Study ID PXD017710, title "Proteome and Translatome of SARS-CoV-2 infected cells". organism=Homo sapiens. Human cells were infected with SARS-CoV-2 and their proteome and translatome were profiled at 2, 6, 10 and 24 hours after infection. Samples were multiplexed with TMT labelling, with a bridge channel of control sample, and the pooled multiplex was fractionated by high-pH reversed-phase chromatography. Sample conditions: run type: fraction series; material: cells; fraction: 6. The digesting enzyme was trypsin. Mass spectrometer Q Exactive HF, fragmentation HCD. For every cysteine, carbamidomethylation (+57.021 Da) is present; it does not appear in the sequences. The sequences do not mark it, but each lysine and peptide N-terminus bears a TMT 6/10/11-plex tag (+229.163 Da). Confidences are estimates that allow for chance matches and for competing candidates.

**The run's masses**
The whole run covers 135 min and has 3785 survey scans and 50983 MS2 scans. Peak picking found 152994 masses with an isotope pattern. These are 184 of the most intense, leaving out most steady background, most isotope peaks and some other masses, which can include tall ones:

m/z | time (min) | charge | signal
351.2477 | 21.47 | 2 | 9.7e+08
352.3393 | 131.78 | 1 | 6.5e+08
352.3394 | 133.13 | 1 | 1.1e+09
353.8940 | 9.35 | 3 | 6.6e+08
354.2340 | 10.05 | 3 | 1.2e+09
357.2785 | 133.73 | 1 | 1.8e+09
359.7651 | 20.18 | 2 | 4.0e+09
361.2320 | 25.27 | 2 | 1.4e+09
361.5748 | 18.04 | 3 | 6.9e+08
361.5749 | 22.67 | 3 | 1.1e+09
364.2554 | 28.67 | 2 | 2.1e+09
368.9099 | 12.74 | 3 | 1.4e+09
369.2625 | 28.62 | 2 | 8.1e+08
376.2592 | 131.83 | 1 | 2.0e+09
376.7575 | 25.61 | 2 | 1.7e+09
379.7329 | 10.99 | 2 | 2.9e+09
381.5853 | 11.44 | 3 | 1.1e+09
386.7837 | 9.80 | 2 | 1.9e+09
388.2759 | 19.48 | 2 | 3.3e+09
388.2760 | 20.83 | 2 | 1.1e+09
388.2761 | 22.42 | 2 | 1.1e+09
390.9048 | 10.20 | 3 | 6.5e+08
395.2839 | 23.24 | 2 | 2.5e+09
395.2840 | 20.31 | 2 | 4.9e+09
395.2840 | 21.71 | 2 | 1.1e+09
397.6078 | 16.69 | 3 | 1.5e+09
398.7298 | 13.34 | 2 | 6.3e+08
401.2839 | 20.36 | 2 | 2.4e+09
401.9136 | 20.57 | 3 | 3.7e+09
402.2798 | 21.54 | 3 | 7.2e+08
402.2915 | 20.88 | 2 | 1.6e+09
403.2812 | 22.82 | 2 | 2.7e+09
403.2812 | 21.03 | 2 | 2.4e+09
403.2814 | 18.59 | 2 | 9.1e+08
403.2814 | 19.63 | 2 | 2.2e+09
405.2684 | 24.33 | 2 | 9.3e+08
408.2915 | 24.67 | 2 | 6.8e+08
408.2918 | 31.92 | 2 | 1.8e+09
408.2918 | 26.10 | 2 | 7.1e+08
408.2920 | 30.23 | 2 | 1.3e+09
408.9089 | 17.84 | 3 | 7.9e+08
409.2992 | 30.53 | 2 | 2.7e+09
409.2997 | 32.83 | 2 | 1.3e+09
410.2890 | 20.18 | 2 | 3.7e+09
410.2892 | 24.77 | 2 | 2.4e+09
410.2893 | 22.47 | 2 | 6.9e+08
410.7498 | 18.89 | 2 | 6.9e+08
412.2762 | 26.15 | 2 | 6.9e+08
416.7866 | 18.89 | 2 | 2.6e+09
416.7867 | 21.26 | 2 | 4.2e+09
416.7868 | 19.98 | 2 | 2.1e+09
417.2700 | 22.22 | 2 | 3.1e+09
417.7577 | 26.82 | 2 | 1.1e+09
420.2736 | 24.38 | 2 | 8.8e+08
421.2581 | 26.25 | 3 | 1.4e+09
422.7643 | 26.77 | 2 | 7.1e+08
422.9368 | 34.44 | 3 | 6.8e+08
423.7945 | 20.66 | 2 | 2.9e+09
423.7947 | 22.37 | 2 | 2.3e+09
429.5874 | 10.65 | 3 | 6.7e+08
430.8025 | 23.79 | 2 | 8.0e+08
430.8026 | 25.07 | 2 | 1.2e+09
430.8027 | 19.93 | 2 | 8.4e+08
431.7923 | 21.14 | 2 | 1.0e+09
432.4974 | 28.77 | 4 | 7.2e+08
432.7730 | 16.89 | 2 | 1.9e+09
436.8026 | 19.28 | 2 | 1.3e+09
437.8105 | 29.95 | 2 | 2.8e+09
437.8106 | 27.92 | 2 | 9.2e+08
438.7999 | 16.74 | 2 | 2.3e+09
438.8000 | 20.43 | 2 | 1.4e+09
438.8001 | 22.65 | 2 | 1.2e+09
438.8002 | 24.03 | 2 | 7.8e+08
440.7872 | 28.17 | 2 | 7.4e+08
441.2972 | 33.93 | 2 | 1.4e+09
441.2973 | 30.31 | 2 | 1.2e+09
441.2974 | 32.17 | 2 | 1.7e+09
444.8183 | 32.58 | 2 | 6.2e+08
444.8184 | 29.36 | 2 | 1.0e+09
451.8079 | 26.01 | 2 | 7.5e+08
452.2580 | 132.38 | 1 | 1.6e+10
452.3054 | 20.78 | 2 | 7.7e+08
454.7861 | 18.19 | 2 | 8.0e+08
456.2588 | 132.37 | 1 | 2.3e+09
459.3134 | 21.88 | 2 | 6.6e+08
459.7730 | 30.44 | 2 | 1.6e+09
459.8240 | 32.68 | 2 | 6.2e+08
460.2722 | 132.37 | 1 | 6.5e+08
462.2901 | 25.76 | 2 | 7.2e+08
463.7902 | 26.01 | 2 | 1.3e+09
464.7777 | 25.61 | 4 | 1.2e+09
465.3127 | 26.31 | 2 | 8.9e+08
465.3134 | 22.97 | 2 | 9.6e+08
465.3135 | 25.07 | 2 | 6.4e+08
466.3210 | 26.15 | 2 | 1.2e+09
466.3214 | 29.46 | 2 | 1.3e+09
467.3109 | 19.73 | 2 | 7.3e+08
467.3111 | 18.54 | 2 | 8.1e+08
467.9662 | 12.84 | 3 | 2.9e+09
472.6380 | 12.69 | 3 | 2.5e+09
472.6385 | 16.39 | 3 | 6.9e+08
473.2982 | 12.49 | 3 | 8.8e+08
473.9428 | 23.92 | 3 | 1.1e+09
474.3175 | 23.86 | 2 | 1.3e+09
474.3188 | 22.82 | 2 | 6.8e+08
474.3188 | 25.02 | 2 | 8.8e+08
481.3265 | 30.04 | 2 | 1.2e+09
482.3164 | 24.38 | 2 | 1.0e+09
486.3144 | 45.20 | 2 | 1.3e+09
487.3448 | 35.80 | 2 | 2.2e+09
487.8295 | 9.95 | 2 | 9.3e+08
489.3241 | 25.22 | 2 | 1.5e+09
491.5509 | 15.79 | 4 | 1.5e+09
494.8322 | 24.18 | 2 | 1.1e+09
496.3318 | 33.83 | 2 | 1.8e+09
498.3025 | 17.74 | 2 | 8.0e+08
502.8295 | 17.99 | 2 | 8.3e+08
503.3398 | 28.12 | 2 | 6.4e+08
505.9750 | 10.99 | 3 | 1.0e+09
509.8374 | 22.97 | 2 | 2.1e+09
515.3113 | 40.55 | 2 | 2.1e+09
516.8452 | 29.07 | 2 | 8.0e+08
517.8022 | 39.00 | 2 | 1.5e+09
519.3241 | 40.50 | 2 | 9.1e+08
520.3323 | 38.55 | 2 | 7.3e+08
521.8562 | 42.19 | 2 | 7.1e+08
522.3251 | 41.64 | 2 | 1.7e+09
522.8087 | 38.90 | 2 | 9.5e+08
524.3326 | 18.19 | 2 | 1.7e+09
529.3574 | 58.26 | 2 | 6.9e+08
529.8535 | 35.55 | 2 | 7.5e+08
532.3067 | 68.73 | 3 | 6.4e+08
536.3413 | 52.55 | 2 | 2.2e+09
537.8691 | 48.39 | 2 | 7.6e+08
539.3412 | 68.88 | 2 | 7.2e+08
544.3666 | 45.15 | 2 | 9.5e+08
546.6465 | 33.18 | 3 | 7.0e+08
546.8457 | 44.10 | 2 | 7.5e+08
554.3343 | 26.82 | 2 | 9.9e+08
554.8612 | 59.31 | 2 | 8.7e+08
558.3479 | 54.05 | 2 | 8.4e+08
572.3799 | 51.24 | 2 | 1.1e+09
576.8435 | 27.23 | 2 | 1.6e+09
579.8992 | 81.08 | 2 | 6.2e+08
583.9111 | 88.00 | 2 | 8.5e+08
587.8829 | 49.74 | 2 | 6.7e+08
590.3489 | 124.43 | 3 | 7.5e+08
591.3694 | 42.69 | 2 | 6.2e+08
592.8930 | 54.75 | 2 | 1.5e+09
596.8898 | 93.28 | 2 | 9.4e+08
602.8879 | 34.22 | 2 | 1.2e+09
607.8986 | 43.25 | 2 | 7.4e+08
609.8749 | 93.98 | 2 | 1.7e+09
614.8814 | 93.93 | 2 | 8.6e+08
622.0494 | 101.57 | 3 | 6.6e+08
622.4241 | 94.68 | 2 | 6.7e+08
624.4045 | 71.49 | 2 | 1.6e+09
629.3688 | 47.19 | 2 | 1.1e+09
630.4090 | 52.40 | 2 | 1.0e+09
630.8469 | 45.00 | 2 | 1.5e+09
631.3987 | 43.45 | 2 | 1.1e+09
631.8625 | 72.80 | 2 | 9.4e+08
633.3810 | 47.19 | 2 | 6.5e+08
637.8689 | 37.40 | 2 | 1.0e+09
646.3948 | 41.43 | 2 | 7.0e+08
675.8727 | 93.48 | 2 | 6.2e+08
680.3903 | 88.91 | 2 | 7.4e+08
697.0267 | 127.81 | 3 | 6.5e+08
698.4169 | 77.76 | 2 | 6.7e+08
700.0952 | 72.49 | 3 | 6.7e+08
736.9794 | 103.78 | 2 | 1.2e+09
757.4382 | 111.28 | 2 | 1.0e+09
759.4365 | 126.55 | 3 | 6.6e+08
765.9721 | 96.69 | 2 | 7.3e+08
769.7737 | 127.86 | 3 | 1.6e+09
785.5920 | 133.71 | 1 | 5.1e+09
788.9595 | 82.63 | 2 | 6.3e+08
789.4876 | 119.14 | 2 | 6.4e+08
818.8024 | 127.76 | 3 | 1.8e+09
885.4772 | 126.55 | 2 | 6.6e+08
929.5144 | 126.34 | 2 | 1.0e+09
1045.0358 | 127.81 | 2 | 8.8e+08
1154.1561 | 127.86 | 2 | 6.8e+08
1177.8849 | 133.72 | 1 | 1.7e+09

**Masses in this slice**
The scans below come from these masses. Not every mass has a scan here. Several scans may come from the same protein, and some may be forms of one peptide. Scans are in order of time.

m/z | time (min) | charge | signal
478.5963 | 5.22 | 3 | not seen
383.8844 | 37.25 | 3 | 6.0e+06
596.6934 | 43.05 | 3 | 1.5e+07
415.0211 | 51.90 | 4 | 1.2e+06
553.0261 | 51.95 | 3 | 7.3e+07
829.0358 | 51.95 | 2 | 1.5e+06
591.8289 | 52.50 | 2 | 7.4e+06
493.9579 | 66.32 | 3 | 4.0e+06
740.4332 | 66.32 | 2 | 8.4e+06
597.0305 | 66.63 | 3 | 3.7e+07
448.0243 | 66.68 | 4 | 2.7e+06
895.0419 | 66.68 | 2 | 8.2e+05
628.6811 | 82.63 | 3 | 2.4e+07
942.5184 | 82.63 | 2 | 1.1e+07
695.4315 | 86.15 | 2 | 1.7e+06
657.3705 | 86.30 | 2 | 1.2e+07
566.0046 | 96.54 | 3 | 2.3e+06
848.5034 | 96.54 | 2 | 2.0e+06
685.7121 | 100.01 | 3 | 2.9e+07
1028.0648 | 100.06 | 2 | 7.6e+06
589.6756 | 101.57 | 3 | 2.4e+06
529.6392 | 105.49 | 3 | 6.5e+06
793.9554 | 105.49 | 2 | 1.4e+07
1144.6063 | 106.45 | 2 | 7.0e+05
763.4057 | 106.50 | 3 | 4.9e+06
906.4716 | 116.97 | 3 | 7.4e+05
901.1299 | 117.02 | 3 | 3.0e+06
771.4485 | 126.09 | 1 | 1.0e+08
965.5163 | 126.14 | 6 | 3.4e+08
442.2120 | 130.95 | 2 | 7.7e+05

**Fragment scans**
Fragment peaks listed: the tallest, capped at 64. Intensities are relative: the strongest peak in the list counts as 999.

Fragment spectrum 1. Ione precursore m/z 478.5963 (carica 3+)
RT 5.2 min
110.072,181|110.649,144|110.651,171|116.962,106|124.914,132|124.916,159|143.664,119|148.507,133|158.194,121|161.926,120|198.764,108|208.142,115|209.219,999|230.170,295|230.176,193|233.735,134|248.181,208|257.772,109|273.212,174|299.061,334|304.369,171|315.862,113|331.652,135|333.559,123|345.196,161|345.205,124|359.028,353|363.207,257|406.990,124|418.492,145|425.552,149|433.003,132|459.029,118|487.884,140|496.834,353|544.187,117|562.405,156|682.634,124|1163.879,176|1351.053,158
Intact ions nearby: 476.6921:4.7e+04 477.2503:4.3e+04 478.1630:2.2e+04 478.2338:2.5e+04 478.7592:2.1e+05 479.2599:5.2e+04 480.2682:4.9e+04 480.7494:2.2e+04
Top hit: no confident match

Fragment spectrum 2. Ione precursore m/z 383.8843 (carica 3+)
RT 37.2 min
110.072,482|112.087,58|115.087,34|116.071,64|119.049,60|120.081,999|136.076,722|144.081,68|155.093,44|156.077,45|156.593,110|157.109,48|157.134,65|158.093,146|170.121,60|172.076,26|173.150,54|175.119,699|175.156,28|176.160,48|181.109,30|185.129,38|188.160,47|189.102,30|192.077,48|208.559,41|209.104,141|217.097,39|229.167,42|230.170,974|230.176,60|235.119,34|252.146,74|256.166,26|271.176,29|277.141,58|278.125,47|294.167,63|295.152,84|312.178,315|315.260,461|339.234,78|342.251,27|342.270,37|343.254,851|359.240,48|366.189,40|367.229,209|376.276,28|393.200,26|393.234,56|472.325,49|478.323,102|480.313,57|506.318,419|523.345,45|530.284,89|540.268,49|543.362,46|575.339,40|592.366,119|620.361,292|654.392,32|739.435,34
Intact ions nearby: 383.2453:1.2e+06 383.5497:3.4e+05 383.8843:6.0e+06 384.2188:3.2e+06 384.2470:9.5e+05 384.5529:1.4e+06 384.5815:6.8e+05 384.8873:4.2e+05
Top hit: IYNFAHR
Probability correct: 95%
Other possibilities: none
Protein: Placental protein 13-like (LGALS14, Q8TCE9)
Annotation: 110.072 (imm(H)) | 112.087 (imm(R-NH3)) | 120.081 (imm(F)) | 136.076 (imm(Y)) | 156.593 (y2(2+)) | 157.109 (y1-H2O) | 158.093 (y1-NH3) | 175.119 (y1) | 181.109 (int AH-CO) | 209.104 (int AH) | 230.170 (tag ion) | 294.167 (y2-H2O) | 295.152 (y2-NH3) | 312.178 (y2) | 315.260 (a1) | 343.254 (b1) | 366.189 (y3-NH3) | 478.323 (a2) | 506.318 (b2) | 530.284 (y4) | 592.366 (a3) | 620.361 (b3)

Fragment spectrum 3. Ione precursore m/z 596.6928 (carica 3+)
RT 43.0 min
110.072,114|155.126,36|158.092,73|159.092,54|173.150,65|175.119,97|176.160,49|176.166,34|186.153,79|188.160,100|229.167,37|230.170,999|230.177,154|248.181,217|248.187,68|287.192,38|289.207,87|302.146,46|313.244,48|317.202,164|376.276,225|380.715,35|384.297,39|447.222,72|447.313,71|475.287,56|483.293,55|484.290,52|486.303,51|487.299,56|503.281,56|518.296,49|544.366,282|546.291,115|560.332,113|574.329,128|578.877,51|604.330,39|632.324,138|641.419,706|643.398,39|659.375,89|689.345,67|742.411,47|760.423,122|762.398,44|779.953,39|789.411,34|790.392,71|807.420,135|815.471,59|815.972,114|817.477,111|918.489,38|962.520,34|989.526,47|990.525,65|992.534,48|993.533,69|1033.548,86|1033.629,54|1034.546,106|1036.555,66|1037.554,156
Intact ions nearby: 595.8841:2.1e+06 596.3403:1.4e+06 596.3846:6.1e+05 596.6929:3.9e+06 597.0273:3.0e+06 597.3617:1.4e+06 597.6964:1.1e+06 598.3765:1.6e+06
Top hit: SWEGTKPPAK
Probability correct: 99%
Other possibilities: none
Protein: Breast cancer anti-estrogen resistance protein 1 (BCAR1, P56945)
Annotation: 159.092 (imm(W)) | 230.170 (tag ion) | 289.207 (a1) | 317.202 (b1) | 376.276 (y1) | 447.313 (y2) | 475.287 (a2) | 503.281 (b2) | 544.366 (y3) | 574.329 (b6(2+)) | 578.877 (y7(2+)) | 604.330 (a3) | 632.324 (b3) | 641.419 (y4) | 643.398 (y8(2+)) | 689.345 (b4) | 762.398 (a5) | 790.392 (b5)

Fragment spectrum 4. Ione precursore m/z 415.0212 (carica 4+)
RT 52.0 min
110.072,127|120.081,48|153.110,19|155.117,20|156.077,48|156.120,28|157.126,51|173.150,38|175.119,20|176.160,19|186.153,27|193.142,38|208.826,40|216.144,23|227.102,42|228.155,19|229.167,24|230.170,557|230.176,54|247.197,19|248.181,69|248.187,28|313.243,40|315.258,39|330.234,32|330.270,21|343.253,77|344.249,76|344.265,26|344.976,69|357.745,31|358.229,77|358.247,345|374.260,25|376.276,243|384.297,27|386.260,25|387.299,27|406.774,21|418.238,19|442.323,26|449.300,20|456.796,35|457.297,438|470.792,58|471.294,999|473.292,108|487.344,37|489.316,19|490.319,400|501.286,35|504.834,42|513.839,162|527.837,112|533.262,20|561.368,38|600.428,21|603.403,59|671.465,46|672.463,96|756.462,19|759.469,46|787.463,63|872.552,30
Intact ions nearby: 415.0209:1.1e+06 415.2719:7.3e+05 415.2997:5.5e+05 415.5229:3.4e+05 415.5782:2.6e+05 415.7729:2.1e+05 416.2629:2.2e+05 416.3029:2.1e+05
Top hit: QKPELLNK
Probability correct: 99%
Other possibilities: none
Protein: FACT complex subunit SPT16 (SUPT16H, Q9Y5B9)
Annotation: 227.102 (int PE) | 230.170 (tag ion) | 330.234 (a1) | 358.229 (b1) | 358.247 (b2(2+)) | 376.276 (y1) | 406.774 (b3(2+)) | 471.294 (b4(2+)) | 473.292 (y2-NH3) | 490.319 (y2) | 527.837 (b5(2+)) | 603.403 (y3)

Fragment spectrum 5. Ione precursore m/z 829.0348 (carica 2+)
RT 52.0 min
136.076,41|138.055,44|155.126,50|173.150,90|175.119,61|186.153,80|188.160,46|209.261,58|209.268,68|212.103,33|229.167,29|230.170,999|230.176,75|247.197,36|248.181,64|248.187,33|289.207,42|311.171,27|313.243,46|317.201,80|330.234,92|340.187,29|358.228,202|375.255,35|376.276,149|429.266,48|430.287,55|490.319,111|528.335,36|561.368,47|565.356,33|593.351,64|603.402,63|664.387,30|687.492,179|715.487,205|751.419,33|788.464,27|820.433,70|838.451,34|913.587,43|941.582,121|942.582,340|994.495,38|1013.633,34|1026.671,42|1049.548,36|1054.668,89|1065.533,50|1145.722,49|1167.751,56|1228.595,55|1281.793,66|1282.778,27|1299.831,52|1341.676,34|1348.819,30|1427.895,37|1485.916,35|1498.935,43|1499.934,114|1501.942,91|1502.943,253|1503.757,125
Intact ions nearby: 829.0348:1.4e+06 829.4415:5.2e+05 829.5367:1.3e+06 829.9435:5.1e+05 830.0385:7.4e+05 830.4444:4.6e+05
Same neutral mass as scan 4, at another charge and at about the same time. Recurring here: scan 4's b1, y1, y2 and y3.
Top hit: QKPELLNK
Probability correct: 99%
Other possibilities: none
Protein: FACT complex subunit SPT16 (SUPT16H, Q9Y5B9)
Annotation: 230.170 (tag ion) | 330.234 (a1) | 340.187 (int PEL) | 358.228 (b1) | 376.276 (y1) | 490.319 (y2) | 603.402 (y3) | 687.492 (a2) | 715.487 (b2) | 913.587 (a4) | 941.582 (b4) | 942.582 (y6) | 1026.671 (a5) | 1054.668 (b5) | 1167.751 (b6) | 1281.793 (b7) | 1299.831 (y7)

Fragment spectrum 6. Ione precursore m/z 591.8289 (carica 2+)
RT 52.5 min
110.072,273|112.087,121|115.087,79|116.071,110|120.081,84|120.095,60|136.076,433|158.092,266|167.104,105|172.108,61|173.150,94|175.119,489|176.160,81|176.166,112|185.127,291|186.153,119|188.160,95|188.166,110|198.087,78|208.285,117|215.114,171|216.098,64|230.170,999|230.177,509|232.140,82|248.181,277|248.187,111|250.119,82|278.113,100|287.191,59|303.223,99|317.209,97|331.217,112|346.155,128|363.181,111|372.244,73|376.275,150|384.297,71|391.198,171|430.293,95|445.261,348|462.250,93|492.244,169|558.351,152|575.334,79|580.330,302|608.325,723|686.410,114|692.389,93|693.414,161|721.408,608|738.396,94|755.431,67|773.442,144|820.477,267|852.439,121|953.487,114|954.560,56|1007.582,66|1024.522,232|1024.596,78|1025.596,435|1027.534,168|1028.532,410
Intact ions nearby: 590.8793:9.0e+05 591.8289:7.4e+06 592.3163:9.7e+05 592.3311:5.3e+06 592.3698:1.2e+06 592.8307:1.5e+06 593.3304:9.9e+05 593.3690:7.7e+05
Top hit: TNYLVMGR
Probability correct: 99%
Other possibilities: none
Protein: Replication factor C subunit 1 (RFC1, P35251)
Annotation: 112.087 (imm(R-NH3)) | 136.076 (imm(Y)) | 158.092 (y1-NH3) | 175.119 (y1) | 215.114 (y2-NH3) | 230.170 (tag ion) | 232.140 (y2) | 303.223 (a1) | 331.217 (b1) | 346.155 (y3-NH3) | 363.181 (y3) | 391.198 (int NYL) | 445.261 (b2) | 462.250 (y4) | 575.334 (y5) | 580.330 (a3) | 608.325 (b3) | 693.414 (a4) | 721.408 (b4) | 738.396 (y6) | 820.477 (b5) | 852.439 (y7)

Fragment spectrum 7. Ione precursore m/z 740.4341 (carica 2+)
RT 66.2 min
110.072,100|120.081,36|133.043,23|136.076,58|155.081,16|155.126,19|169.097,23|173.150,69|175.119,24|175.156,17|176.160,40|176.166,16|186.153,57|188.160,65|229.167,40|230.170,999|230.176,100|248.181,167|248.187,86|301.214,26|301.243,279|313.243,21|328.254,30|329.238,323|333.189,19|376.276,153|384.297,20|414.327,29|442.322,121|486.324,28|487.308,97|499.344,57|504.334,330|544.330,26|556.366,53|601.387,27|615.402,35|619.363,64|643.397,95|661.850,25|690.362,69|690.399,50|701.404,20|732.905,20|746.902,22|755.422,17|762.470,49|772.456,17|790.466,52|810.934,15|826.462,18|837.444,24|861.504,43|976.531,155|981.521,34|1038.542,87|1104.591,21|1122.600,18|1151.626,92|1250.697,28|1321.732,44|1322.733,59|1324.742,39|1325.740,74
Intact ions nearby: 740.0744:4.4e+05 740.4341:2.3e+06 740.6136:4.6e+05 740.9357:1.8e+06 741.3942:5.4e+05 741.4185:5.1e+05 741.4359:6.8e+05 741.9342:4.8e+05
Top hit: VLGGSFADQK
Probability correct: 99%
Other possibilities: none
Protein: Ubiquitin carboxyl-terminal hydrolase 9X (USP9X, Q93008) (or a close relative)
Annotation: 120.081 (imm(F)) | 230.170 (tag ion) | 301.243 (a1) | 329.238 (b1) | 376.276 (y1) | 414.327 (a2) | 442.322 (b2) | 486.324 (y2-H2O) | 487.308 (y2-NH3) | 499.344 (b3) | 504.334 (y2) | 556.366 (b4) | 615.402 (a5) | 619.363 (y3) | 643.397 (b5) | 690.399 (y4) | 762.470 (a6) | 772.456 (b6-H2O) | 790.466 (b6) | 861.504 (b7) | 976.531 (b8) | 981.521 (y7) | 1038.542 (y8) | 1104.591 (b9) | 1151.626 (y9)

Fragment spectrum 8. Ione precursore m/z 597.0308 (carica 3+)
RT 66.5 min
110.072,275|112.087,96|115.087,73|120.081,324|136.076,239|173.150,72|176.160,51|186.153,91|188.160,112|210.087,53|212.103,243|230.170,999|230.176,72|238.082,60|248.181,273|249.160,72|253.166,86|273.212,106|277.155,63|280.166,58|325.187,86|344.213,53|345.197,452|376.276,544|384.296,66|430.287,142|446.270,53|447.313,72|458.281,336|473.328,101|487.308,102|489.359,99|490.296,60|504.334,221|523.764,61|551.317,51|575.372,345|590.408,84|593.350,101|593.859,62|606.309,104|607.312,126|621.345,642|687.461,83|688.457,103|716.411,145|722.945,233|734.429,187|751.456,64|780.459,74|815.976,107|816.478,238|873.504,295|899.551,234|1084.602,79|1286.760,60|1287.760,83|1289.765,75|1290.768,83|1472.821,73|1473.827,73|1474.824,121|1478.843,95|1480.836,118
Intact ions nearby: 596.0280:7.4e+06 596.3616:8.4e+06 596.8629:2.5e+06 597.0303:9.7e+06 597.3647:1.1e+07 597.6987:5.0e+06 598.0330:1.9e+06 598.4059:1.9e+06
Top hit: DLYIRPNIAQK
Probability correct: 99%
Other possibilities: none
Protein: FACT complex subunit SPT16 (SUPT16H, Q9Y5B9)
Annotation: 112.087 (imm(R-NH3)) | 136.076 (imm(Y)) | 212.103 (int PN) | 230.170 (tag ion) | 249.160 (int LY-CO) | 277.155 (int LY) | 325.187 (int PNI) | 345.197 (b1) | 376.276 (y1) | 430.287 (a2) | 458.281 (b2) | 487.308 (y2-NH3) | 504.334 (y2) | 551.317 (b7(2+)) | 575.372 (y3) | 593.350 (a3) | 621.345 (b3) | 688.457 (y4) | 722.945 (y10(2+)) | 734.429 (b4) | 873.504 (b5-NH3) | 899.551 (y6) | 1084.602 (b7-NH3)

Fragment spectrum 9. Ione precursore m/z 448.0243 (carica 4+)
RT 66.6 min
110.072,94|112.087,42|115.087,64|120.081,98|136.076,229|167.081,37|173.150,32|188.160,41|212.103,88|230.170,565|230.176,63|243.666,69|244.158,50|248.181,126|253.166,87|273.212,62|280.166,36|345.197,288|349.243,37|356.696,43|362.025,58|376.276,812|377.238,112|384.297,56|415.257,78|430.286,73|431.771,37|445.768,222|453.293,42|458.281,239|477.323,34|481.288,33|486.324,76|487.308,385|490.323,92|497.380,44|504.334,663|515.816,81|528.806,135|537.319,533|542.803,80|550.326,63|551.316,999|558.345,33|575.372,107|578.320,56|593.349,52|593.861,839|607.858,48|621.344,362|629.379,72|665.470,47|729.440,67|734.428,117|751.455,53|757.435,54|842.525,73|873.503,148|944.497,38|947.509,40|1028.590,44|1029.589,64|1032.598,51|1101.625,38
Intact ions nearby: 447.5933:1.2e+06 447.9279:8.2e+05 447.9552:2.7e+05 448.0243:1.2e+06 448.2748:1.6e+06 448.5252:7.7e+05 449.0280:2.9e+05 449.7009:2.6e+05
Same neutral mass as scan 8, at another charge and at about the same time. Shared peaks include scan 8's b1, b2, b3, b4, b7(2+), y1, y2 and y3.
Top hit: DLYIRPNIAQK
Probability correct: 99%
Other possibilities: none
Protein: FACT complex subunit SPT16 (SUPT16H, Q9Y5B9)
Annotation: 112.087 (imm(R-NH3)) | 136.076 (imm(Y)) | 212.103 (int PN) | 230.170 (tag ion) | 244.158 (y2-NH3(2+)) | 345.197 (b1) | 376.276 (y1) | 430.286 (a2) | 445.768 (b5(2+)) | 458.281 (b2) | 481.288 (int IRPN) | 486.324 (y2-H2O) | 487.308 (y2-NH3) | 504.334 (y2) | 542.803 (b7-NH3(2+)) | 551.316 (b7(2+)) | 558.345 (y3-NH3) | 575.372 (y3) | 593.349 (a3) | 607.858 (b8(2+)) | 621.344 (b3) | 734.428 (b4) | 873.503 (b5-NH3) | 1101.625 (b7)

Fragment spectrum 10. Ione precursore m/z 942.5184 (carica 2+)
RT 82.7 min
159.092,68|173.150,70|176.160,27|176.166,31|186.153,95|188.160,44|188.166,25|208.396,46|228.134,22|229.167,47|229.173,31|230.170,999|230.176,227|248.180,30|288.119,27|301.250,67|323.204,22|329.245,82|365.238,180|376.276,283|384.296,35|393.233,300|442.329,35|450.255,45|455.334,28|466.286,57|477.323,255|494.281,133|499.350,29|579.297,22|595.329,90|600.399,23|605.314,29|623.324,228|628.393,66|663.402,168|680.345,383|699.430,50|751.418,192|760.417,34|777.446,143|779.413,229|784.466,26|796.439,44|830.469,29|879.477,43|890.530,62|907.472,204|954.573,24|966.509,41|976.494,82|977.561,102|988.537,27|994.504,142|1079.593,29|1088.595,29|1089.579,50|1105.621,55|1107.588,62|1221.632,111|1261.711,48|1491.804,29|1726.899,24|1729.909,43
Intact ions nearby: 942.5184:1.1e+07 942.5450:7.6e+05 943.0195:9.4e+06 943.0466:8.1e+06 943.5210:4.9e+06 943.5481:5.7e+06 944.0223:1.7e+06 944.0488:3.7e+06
Top hit: YTEGVQSLNWTK
Probability correct: 99%
Other possibilities: none
Protein: FACT complex subunit SPT16 (SUPT16H, Q9Y5B9)
Annotation: 159.092 (imm(W)) | 228.134 (int VQ) | 230.170 (tag ion) | 288.119 (int TEG) | 365.238 (a1) | 376.276 (y1) | 393.233 (b1) | 466.286 (a2) | 477.323 (y2) | 494.281 (b2) | 595.329 (a3) | 605.314 (b3-H2O) | 623.324 (b3) | 663.402 (y3) | 680.345 (b4) | 751.418 (a5) | 760.417 (y4-NH3) | 777.446 (y4) | 779.413 (b5) | 879.477 (a6) | 890.530 (y5) | 907.472 (b6) | 966.509 (a7) | 976.494 (b7-H2O) | 977.561 (y6) | 994.504 (b7) | 1079.593 (a8) | 1088.595 (y7-NH3) | 1089.579 (b8-H2O) | 1105.621 (y7) | 1107.588 (b8) | 1221.632 (b9) | 1261.711 (y9) | 1491.804 (y11)

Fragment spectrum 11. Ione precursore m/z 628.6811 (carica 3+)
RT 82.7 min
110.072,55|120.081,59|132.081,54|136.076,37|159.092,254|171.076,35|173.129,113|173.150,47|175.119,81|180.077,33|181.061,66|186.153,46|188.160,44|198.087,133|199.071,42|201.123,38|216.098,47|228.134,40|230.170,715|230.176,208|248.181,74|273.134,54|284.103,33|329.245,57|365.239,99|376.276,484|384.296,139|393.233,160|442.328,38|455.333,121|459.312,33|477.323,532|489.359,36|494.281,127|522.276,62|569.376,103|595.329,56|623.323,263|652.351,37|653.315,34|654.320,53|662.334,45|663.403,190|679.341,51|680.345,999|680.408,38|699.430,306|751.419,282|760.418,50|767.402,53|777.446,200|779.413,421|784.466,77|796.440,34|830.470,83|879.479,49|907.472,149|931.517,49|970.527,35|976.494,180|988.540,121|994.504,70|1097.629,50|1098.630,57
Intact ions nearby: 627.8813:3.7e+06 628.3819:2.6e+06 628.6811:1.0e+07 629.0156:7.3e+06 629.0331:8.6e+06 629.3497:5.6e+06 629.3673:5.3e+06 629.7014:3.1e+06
Same neutral mass as scan 10, in a different charge state and at about the same time. Recurring here: scan 10's b4, b5, b6, b7, y1, y2, y3 and y4.
Top hit: YTEGVQSLNWTK
Probability correct: 99%
Other possibilities: none
Protein: FACT complex subunit SPT16 (SUPT16H, Q9Y5B9)
Annotation: 136.076 (imm(Y)) | 159.092 (imm(W)) | 173.129 (int SL-CO) | 198.087 (int QS-H2O) | 201.123 (int SL) | 216.098 (int QS) | 228.134 (int VQ) | 230.170 (tag ion) | 365.239 (a1) | 376.276 (y1) | 393.233 (b1) | 459.312 (y2-H2O) | 477.323 (y2) | 494.281 (b2) | 595.329 (a3) | 623.323 (b3) | 652.351 (a4) | 662.334 (b4-H2O) | 663.403 (y3) | 680.345 (b4) | 751.419 (a5) | 760.418 (y4-NH3) | 777.446 (y4) | 779.413 (b5) | 879.479 (a6) | 907.472 (b6) | 976.494 (b7-H2O) | 994.504 (b7)

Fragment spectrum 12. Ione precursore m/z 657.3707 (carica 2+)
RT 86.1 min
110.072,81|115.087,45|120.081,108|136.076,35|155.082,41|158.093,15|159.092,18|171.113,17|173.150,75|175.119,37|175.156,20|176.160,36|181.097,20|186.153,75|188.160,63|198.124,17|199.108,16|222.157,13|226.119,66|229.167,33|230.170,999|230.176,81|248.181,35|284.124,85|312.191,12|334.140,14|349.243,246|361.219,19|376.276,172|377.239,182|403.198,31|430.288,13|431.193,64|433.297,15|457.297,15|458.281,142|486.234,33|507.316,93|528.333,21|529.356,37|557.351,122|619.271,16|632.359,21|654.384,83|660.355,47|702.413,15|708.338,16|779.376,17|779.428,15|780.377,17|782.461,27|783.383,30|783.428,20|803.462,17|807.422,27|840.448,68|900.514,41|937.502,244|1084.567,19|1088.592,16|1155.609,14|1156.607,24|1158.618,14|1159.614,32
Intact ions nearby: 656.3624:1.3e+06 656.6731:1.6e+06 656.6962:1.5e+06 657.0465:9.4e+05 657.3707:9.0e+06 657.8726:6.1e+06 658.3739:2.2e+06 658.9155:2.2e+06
Top hit: FPGEFMK
Probability correct: 99%
Other possibilities: none
Protein: FACT complex subunit SPT16 (SUPT16H, Q9Y5B9)
Annotation: 120.081 (imm(F)) | 230.170 (tag ion) | 284.124 (int PGE) | 334.140 (int GEF) | 349.243 (a1) | 376.276 (y1) | 377.239 (b1) | 431.193 (int PGEF) | 507.316 (y2) | 632.359 (a4) | 654.384 (y3) | 660.355 (b4) | 779.428 (a5) | 783.428 (y4) | 807.422 (b5) | 840.448 (y5) | 937.502 (y6)

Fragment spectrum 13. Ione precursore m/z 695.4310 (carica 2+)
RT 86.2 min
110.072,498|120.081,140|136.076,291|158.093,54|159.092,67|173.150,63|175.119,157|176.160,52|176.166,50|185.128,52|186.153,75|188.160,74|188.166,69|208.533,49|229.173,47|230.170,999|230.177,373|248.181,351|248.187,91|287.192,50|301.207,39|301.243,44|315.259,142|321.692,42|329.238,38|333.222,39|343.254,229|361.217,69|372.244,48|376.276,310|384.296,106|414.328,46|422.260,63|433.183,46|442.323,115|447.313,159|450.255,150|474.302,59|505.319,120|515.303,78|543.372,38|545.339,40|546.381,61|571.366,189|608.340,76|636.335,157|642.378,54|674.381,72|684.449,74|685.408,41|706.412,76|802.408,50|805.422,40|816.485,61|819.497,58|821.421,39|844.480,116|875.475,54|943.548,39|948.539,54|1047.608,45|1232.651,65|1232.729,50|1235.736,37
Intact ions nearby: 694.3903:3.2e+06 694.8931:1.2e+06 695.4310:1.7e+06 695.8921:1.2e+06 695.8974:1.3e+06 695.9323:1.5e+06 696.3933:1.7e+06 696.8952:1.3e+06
Top hit: LVELCVAK
Probability correct: 99%
Other possibilities: none
Protein: Ubiquitin carboxyl-terminal hydrolase 9X (USP9X, Q93008) (or a close relative)
Annotation: 230.170 (tag ion) | 315.259 (a1) | 343.254 (b1) | 376.276 (y1) | 414.328 (a2) | 442.323 (b2) | 447.313 (y2) | 515.303 (y7-H2O(2+)) | 543.372 (a3) | 546.381 (y3) | 571.366 (b3) | 684.449 (b4) | 706.412 (y4) | 816.485 (a5) | 819.497 (y5) | 844.480 (b5) | 943.548 (b6) | 948.539 (y6) | 1047.608 (y7)

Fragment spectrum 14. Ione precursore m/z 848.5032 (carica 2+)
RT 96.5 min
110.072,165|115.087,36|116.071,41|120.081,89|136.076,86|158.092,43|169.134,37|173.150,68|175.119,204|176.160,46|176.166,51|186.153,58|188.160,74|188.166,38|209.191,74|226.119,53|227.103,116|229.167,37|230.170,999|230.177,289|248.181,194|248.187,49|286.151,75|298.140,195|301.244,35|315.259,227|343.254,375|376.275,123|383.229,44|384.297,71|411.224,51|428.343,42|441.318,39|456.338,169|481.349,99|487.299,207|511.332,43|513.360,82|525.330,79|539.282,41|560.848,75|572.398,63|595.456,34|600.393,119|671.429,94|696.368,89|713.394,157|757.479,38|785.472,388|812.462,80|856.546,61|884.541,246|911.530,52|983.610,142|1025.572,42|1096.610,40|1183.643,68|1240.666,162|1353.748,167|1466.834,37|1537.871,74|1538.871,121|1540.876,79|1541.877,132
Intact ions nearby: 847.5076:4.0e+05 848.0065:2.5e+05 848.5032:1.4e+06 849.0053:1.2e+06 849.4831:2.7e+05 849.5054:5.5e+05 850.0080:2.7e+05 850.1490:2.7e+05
Top hit: LLGSANVVPEALQR
Probability correct: 99%
Other possibilities: none
Protein: [F-actin]-monooxygenase MICAL1 (MICAL1, Q8TDZ2)
Annotation: 158.092 (y1-NH3) | 175.119 (y1) | 227.103 (int PE) | 230.170 (tag ion) | 286.151 (y2-NH3) | 298.140 (int PEA) | 315.259 (a1) | 343.254 (b1) | 411.224 (int PEAL) | 428.343 (a2) | 456.338 (b2) | 487.299 (y4) | 513.360 (b3) | 539.282 (int PEALQ) | 572.398 (a4) | 600.393 (b4) | 671.429 (b5) | 696.368 (y6-NH3) | 713.394 (y6) | 757.479 (a6) | 785.472 (b6) | 812.462 (y7) | 856.546 (a7) | 884.541 (b7) | 911.530 (y8) | 983.610 (b8) | 1025.572 (y9) | 1096.610 (y10) | 1183.643 (y11) | 1240.666 (y12) | 1353.748 (y13)

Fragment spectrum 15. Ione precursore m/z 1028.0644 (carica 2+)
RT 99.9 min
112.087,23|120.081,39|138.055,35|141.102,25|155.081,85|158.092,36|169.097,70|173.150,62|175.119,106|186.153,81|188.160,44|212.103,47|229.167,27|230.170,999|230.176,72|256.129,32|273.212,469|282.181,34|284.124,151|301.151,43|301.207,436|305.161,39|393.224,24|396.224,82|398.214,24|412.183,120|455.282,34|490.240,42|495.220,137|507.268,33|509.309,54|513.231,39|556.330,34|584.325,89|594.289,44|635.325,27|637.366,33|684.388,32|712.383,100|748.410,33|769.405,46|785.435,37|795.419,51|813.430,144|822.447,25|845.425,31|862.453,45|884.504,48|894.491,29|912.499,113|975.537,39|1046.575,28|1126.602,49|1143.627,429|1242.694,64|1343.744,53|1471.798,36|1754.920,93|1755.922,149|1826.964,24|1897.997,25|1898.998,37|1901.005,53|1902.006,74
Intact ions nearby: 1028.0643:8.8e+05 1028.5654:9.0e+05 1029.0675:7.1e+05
Top hit: APGEQTVPALNLQNAFR
Probability correct: 99%
Other possibilities: none
Protein: FACT complex subunit SPT16 (SUPT16H, Q9Y5B9)
Annotation: 112.087 (imm(R-NH3)) | 120.081 (imm(F)) | 141.102 (int PA-CO) | 155.081 (int PG) | 158.092 (y1-NH3) | 169.097 (int PA) | 175.119 (y1) | 230.170 (tag ion) | 273.212 (a1) | 282.181 (int PAL) | 284.124 (int PGE) | 301.207 (b1) | 305.161 (y2-NH3) | 393.224 (y3) | 396.224 (int PALN) | 412.183 (int PGEQ) | 455.282 (b3) | 490.240 (y4-NH3) | 507.268 (y4) | 509.309 (int PALNL) | 513.231 (int PGEQT) | 556.330 (a4) | 584.325 (b4) | 635.325 (y5) | 637.366 (int PALNLQ) | 684.388 (a5) | 712.383 (b5) | 748.410 (y6) | 785.435 (a6) | 795.419 (b6-H2O) | 813.430 (b6) | 845.425 (y7-NH3) | 862.453 (y7) | 884.504 (a7) | 894.491 (b7-H2O) | 912.499 (b7) | 975.537 (y8) | 1046.575 (y9) | 1126.602 (y10-NH3) | 1143.627 (y10) | 1242.694 (y11) | 1343.744 (y12) | 1471.798 (y13) | 1754.920 (y16) | 1755.922 (y16 M+1)

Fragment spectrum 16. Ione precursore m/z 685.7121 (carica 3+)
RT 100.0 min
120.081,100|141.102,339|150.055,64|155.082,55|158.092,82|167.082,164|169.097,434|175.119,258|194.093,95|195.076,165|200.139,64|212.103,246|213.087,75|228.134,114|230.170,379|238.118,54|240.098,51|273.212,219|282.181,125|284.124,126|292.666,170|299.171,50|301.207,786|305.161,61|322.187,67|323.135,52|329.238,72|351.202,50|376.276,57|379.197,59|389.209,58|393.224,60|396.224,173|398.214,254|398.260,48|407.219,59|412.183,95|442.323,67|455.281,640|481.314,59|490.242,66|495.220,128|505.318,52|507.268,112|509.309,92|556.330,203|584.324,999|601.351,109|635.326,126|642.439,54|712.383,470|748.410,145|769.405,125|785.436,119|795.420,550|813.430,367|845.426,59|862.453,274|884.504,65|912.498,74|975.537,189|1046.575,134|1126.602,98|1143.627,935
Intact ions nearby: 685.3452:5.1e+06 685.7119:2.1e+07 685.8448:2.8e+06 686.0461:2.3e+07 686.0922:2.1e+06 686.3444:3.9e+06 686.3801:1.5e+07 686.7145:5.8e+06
Same neutral mass as scan 15, in a different charge state and at about the same time. Recurring here: that scan's y3, y4, y5, y6, y7, y8, y9 and y10.
Top hit: APGEQTVPALNLQNAFR
Probability correct: 99%
Other possibilities: none
Protein: FACT complex subunit SPT16 (SUPT16H, Q9Y5B9)
Annotation: 120.081 (imm(F)) | 141.102 (int PA-CO) | 155.082 (int PG) | 158.092 (y1-NH3) | 169.097 (int PA) | 175.119 (y1) | 200.139 (int LN-CO) | 228.134 (int LN) | 230.170 (tag ion) | 273.212 (a1) | 282.181 (int PAL) | 284.124 (int PGE) | 299.171 (int ALN) | 301.207 (b1) | 305.161 (y2-NH3) | 322.187 (y2) | 393.224 (y3) | 396.224 (int PALN) | 398.260 (b2) | 412.183 (int PGEQ) | 455.281 (b3) | 490.242 (y4-NH3) | 507.268 (y4) | 509.309 (int PALNL) | 556.330 (a4) | 584.324 (b4) | 635.326 (y5) | 712.383 (b5) | 748.410 (y6) | 785.436 (a6) | 795.420 (b6-H2O) | 813.430 (b6) | 845.426 (y7-NH3) | 862.453 (y7) | 884.504 (a7) | 912.498 (b7) | 975.537 (y8) | 1046.575 (y9) | 1126.602 (y10-NH3) | 1143.627 (y10)

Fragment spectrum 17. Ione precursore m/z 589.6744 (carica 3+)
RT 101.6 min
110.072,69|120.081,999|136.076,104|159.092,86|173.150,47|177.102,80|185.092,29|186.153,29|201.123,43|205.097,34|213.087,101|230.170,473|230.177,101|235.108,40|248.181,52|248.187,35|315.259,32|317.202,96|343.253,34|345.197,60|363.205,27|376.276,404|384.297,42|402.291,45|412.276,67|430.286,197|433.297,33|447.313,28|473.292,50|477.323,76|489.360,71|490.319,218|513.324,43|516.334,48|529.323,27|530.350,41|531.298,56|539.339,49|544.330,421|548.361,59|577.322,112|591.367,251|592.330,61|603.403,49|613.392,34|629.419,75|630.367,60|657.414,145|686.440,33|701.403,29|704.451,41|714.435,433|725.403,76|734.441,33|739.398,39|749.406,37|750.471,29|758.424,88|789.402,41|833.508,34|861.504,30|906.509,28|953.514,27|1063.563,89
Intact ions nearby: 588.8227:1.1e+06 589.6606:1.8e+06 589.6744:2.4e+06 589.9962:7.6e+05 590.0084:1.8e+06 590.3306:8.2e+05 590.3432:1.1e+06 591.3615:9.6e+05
Top hit: SINLGFSDLTNK
Probability correct: 99%
Other possibilities: none
Protein: FACT complex subunit SPT16 (SUPT16H, Q9Y5B9)
Annotation: 120.081 (imm(F)) | 177.102 (int GF-CO) | 205.097 (int GF) | 230.170 (tag ion) | 235.108 (int FS) | 317.202 (b1) | 376.276 (y1) | 402.291 (a2) | 412.276 (b2-H2O) | 430.286 (b2) | 473.292 (y2-NH3) | 490.319 (y2) | 516.334 (a3) | 544.330 (b3) | 591.367 (y3) | 629.419 (a4) | 657.414 (b4) | 686.440 (y4-H2O) | 704.451 (y4) | 714.435 (b5) | 833.508 (a6) | 861.504 (b6) | 906.509 (y6) | 1063.563 (b8)

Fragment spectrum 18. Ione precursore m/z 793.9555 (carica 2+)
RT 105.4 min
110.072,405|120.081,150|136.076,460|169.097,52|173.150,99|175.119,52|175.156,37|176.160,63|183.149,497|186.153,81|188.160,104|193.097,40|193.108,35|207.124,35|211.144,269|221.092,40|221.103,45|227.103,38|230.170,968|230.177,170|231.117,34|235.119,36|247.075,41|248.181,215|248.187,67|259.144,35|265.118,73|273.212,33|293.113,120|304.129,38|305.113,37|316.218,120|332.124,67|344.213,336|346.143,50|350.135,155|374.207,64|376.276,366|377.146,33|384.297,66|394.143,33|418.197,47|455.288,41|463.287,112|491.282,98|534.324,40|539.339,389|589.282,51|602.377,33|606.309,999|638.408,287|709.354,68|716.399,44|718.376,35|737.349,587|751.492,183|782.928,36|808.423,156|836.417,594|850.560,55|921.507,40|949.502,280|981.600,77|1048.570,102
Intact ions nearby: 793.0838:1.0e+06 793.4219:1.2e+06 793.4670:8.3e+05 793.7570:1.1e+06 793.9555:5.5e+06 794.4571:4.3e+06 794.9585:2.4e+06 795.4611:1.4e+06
Top hit: NFDMVIVYK
Probability correct: 99%
Other possibilities: none
Protein: FACT complex subunit SPT16 (SUPT16H, Q9Y5B9)
Annotation: 120.081 (imm(F)) | 136.076 (imm(Y)) | 230.170 (tag ion) | 231.117 (int MV) | 247.075 (int DM) | 316.218 (a1) | 344.213 (b1) | 346.143 (int DMV) | 376.276 (y1) | 394.143 (int FDM) | 463.287 (a2) | 491.282 (b2) | 539.339 (y2) | 589.282 (b3-NH3) | 606.309 (b3) | 638.408 (y3) | 709.354 (a4) | 737.349 (b4) | 751.492 (y4) | 808.423 (a5) | 836.417 (b5) | 850.560 (y5) | 921.507 (a6) | 949.502 (b6) | 981.600 (y6) | 1048.570 (b7)

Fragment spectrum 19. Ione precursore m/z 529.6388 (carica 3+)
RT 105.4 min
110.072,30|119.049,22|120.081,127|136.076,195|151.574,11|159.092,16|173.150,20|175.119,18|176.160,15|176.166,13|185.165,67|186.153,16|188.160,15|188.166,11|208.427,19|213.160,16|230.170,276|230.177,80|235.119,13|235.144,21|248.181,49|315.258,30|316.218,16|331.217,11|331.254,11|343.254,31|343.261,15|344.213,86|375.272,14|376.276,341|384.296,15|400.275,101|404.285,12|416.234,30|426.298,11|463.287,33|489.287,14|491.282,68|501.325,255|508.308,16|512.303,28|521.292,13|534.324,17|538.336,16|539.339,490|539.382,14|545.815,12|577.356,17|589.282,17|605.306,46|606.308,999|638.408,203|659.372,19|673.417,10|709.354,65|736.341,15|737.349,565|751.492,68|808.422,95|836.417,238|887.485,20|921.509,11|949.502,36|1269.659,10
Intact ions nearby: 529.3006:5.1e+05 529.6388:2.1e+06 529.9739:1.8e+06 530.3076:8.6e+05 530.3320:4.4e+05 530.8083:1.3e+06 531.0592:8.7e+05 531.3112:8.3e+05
The same neutral mass as scan 18, in a different charge state and at about the same time. Shared peaks include scan 18's b3, b4, b5, b6, y1, y2, y3 and y4.
Top hit: NFDMVIVYK
Probability correct: 99%
Other possibilities: none
Protein: FACT complex subunit SPT16 (SUPT16H, Q9Y5B9)
Annotation: 120.081 (imm(F)) | 136.076 (imm(Y)) | 185.165 (int VI-CO) | 213.160 (int VI) | 230.170 (tag ion) | 316.218 (a1) | 344.213 (b1) | 376.276 (y1) | 463.287 (a2) | 491.282 (b2) | 539.339 (y2) | 589.282 (b3-NH3) | 606.308 (b3) | 638.408 (y3) | 709.354 (a4) | 737.349 (b4) | 751.492 (y4) | 808.422 (a5) | 836.417 (b5) | 921.509 (a6) | 949.502 (b6)

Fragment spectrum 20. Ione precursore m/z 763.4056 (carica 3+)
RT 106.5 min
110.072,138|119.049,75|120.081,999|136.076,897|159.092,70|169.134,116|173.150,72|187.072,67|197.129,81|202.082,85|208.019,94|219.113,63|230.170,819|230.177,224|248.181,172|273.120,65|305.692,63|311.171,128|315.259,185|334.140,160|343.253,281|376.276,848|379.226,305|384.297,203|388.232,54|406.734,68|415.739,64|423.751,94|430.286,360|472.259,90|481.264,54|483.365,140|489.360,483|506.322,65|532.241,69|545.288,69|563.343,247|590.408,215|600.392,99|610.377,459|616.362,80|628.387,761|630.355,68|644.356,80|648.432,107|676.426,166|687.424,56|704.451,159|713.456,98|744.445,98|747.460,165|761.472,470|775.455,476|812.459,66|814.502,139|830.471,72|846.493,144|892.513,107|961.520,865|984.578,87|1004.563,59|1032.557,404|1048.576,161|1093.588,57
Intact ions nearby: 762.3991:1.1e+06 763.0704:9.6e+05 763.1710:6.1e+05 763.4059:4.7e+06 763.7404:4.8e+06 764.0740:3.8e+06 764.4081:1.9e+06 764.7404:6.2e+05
Top hit: ISPTFADAYSNMGNTLK
Probability correct: 99%
Other possibilities: none
Protein: UDP-N-acetylglucosamine--peptide N-acetylglucosaminyltransferase 110 kDa subunit (OGT, O15294)
Annotation: 120.081 (imm(F)) | 136.076 (imm(Y)) | 187.072 (int AD) | 202.082 (int SN) | 219.113 (int FA) | 230.170 (tag ion) | 273.120 (int GNT) | 315.259 (a1) | 334.140 (int FAD) | 343.253 (b1) | 376.276 (y1) | 430.286 (b2) | 489.360 (y2) | 532.241 (int PTFAD) | 590.408 (y3) | 600.392 (a4) | 610.377 (b4-H2O) | 628.387 (b4) | 687.424 (y4-NH3) | 704.451 (y4) | 744.445 (y5-NH3) | 747.460 (a5) | 761.472 (y5) | 775.455 (b5) | 846.493 (b6) | 892.513 (y6) | 961.520 (b7) | 1004.563 (a8) | 1032.557 (b8) | 1093.588 (y8)

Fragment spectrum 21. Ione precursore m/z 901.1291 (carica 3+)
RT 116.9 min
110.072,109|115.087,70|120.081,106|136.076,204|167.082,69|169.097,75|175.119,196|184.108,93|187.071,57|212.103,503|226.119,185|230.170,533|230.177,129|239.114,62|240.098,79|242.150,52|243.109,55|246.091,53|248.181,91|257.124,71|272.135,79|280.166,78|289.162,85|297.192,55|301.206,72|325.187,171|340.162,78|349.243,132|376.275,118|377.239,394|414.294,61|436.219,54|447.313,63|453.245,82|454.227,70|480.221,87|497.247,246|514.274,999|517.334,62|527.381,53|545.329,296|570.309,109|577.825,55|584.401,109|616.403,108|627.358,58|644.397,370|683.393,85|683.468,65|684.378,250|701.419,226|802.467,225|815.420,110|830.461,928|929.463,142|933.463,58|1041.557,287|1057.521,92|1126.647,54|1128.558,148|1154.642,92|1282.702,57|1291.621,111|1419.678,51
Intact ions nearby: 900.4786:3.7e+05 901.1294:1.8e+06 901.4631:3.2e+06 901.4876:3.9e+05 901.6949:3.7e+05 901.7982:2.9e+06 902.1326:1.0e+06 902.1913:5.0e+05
Top hit: FPAVGEPNIQQYAQNMGLPQNR
Probability correct: 99%
Other possibilities: none
Protein: UDP-N-acetylglucosamine--peptide N-acetylglucosaminyltransferase 110 kDa subunit (OGT, O15294)
Annotation: 120.081 (imm(F)) | 136.076 (imm(Y)) | 169.097 (int PA) | 175.119 (y1) | 184.108 (int PN-CO) | 187.071 (int GE) | 212.103 (int PN) | 226.119 (int PQ) | 230.170 (tag ion) | 242.150 (int IQ) | 243.109 (int QN) | 246.091 (int NM) | 257.124 (int QQ) | 272.135 (y2-NH3) | 289.162 (y2) | 325.187 (int PNI) | 340.162 (int PQN) | 349.243 (a1) | 377.239 (b1) | 453.245 (int PNIQ) | 454.227 (int EPNI) | 497.247 (y4-NH3) | 514.274 (y4) | 517.334 (a3) | 545.329 (b3) | 616.403 (a4) | 627.358 (y5) | 644.397 (b4) | 684.378 (y6) | 701.419 (b5) | 802.467 (a6) | 815.420 (y7) | 830.461 (b6) | 929.463 (y8) | 1041.557 (b8) | 1057.521 (y9) | 1126.647 (a9) | 1128.558 (y10) | 1154.642 (b9) | 1282.702 (b10) | 1291.621 (y11) | 1419.678 (y12)

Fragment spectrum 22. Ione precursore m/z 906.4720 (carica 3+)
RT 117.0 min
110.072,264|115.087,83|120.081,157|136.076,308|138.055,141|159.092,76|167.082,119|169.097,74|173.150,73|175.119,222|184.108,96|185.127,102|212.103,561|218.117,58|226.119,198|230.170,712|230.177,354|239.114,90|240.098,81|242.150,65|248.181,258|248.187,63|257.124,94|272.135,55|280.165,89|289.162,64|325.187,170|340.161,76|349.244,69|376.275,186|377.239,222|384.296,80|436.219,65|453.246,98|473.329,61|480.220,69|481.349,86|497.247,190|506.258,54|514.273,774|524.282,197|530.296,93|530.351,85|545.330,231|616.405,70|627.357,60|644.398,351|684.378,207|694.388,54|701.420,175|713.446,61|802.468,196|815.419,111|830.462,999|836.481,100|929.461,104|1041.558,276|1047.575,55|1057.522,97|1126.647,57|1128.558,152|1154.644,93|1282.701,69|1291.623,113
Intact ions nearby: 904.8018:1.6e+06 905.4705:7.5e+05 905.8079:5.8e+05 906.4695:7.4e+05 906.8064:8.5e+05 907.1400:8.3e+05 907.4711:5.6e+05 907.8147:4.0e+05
Compared with scan 21, this peptide measures about 16.03 Da heavier. Recurring here: that scan's y4, y5, y6, y7, y8, y9, y10 and y11.
Top hit: FPAVGEP[+15.9949]NIQQYAQNMGLPQNR
Probability correct: 85%
Other possibilities: none
Protein: UDP-N-acetylglucosamine--peptide N-acetylglucosaminyltransferase 110 kDa subunit (OGT, O15294)
Annotation: 120.081 (imm(F)) | 136.076 (imm(Y)) | 169.097 (int PA) | 175.119 (y1) | 226.119 (int PQ) | 230.170 (tag ion) | 242.150 (int IQ) | 257.124 (int QQ) | 272.135 (y2-NH3) | 289.162 (y2) | 325.187 (int PAVG) | 340.161 (int PQN) | 349.244 (a1) | 377.239 (b1) | 453.246 (int LPQN) | 497.247 (y4-NH3) | 514.273 (y4) | 545.330 (b3) | 616.405 (a4) | 627.357 (y5) | 644.398 (b4) | 684.378 (y6) | 701.420 (b5) | 802.468 (a6) | 815.419 (y7) | 830.462 (b6) | 929.461 (y8) | 1057.522 (y9) | 1128.558 (y10) | 1291.623 (y11)

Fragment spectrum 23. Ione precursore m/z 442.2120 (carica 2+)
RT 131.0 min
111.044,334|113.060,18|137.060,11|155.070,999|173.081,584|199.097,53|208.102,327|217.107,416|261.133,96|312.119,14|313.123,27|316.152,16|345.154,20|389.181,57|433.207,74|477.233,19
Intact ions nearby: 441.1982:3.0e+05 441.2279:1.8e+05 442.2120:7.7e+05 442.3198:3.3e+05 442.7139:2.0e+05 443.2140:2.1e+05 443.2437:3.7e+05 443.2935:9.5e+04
Top hit: unidentified

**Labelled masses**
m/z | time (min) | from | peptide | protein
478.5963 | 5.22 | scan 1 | unknown | -
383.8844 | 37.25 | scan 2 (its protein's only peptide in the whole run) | IYNFAHR | LGALS14 (rests on one peptide)
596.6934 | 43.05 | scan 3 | SWEGTKPPAK | BCAR1
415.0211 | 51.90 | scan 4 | QKPELLNK | SUPT16H
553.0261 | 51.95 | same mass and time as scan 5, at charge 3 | QKPELLNK | SUPT16H
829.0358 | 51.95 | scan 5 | QKPELLNK | SUPT16H
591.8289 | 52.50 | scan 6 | TNYLVMGR | RFC1
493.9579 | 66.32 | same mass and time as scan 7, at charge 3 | VLGGSFADQK | USP9X (or a close relative)
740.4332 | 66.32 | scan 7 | VLGGSFADQK | USP9X (or a close relative)
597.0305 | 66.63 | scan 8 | DLYIRPNIAQK | SUPT16H
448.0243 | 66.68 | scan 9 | DLYIRPNIAQK | SUPT16H
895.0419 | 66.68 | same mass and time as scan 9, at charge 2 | DLYIRPNIAQK | SUPT16H
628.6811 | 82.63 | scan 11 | YTEGVQSLNWTK | SUPT16H
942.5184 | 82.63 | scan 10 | YTEGVQSLNWTK | SUPT16H
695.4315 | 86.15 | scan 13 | LVELCVAK | USP9X (or a close relative)
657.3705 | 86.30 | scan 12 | FPGEFMK | SUPT16H
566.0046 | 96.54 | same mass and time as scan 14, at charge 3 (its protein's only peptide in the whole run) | LLGSANVVPEALQR | MICAL1 (rests on one peptide)
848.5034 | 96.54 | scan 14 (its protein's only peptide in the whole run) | LLGSANVVPEALQR | MICAL1 (rests on one peptide)
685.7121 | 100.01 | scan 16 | APGEQTVPALNLQNAFR | SUPT16H
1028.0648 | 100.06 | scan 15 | APGEQTVPALNLQNAFR | SUPT16H
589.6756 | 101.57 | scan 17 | SINLGFSDLTNK | SUPT16H
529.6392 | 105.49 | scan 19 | NFDMVIVYK | SUPT16H
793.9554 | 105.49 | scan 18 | NFDMVIVYK | SUPT16H
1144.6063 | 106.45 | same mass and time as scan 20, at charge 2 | ISPTFADAYSNMGNTLK | OGT
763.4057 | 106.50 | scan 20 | ISPTFADAYSNMGNTLK | OGT
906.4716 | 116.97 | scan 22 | FPAVGEP[+15.9949]NIQQYAQNMGLPQNR | OGT
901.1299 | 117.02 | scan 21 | FPAVGEPNIQQYAQNMGLPQNR | OGT
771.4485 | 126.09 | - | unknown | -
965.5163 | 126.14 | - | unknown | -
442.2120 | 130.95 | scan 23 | unknown | -

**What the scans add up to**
- Scans 4, 5, 8, 9, 10, 11, 12, 15, 16, 17, 18 and 19: 7 peptides of FACT complex subunit SPT16 (SUPT16H, Q9Y5B9). These scans cover residues 142-148, 336-343, 378-389, 607-623, 664-674, 854-862 and 893-904 of its 1047 residues.
- Scans 7 and 13: 2 peptides of Ubiquitin carboxyl-terminal hydrolase 9X (USP9X, Q93008). These scans cover residues 155-162 and 1713-1722 of its 2554 residues. Each could also come from a close relative.
- Scans 20, 21 and 22: 2 peptides of UDP-N-acetylglucosamine--peptide N-acetylglucosaminyltransferase 110 kDa subunit (OGT, O15294). These scans cover residues 390-406 and 878-899 of its 1046 residues.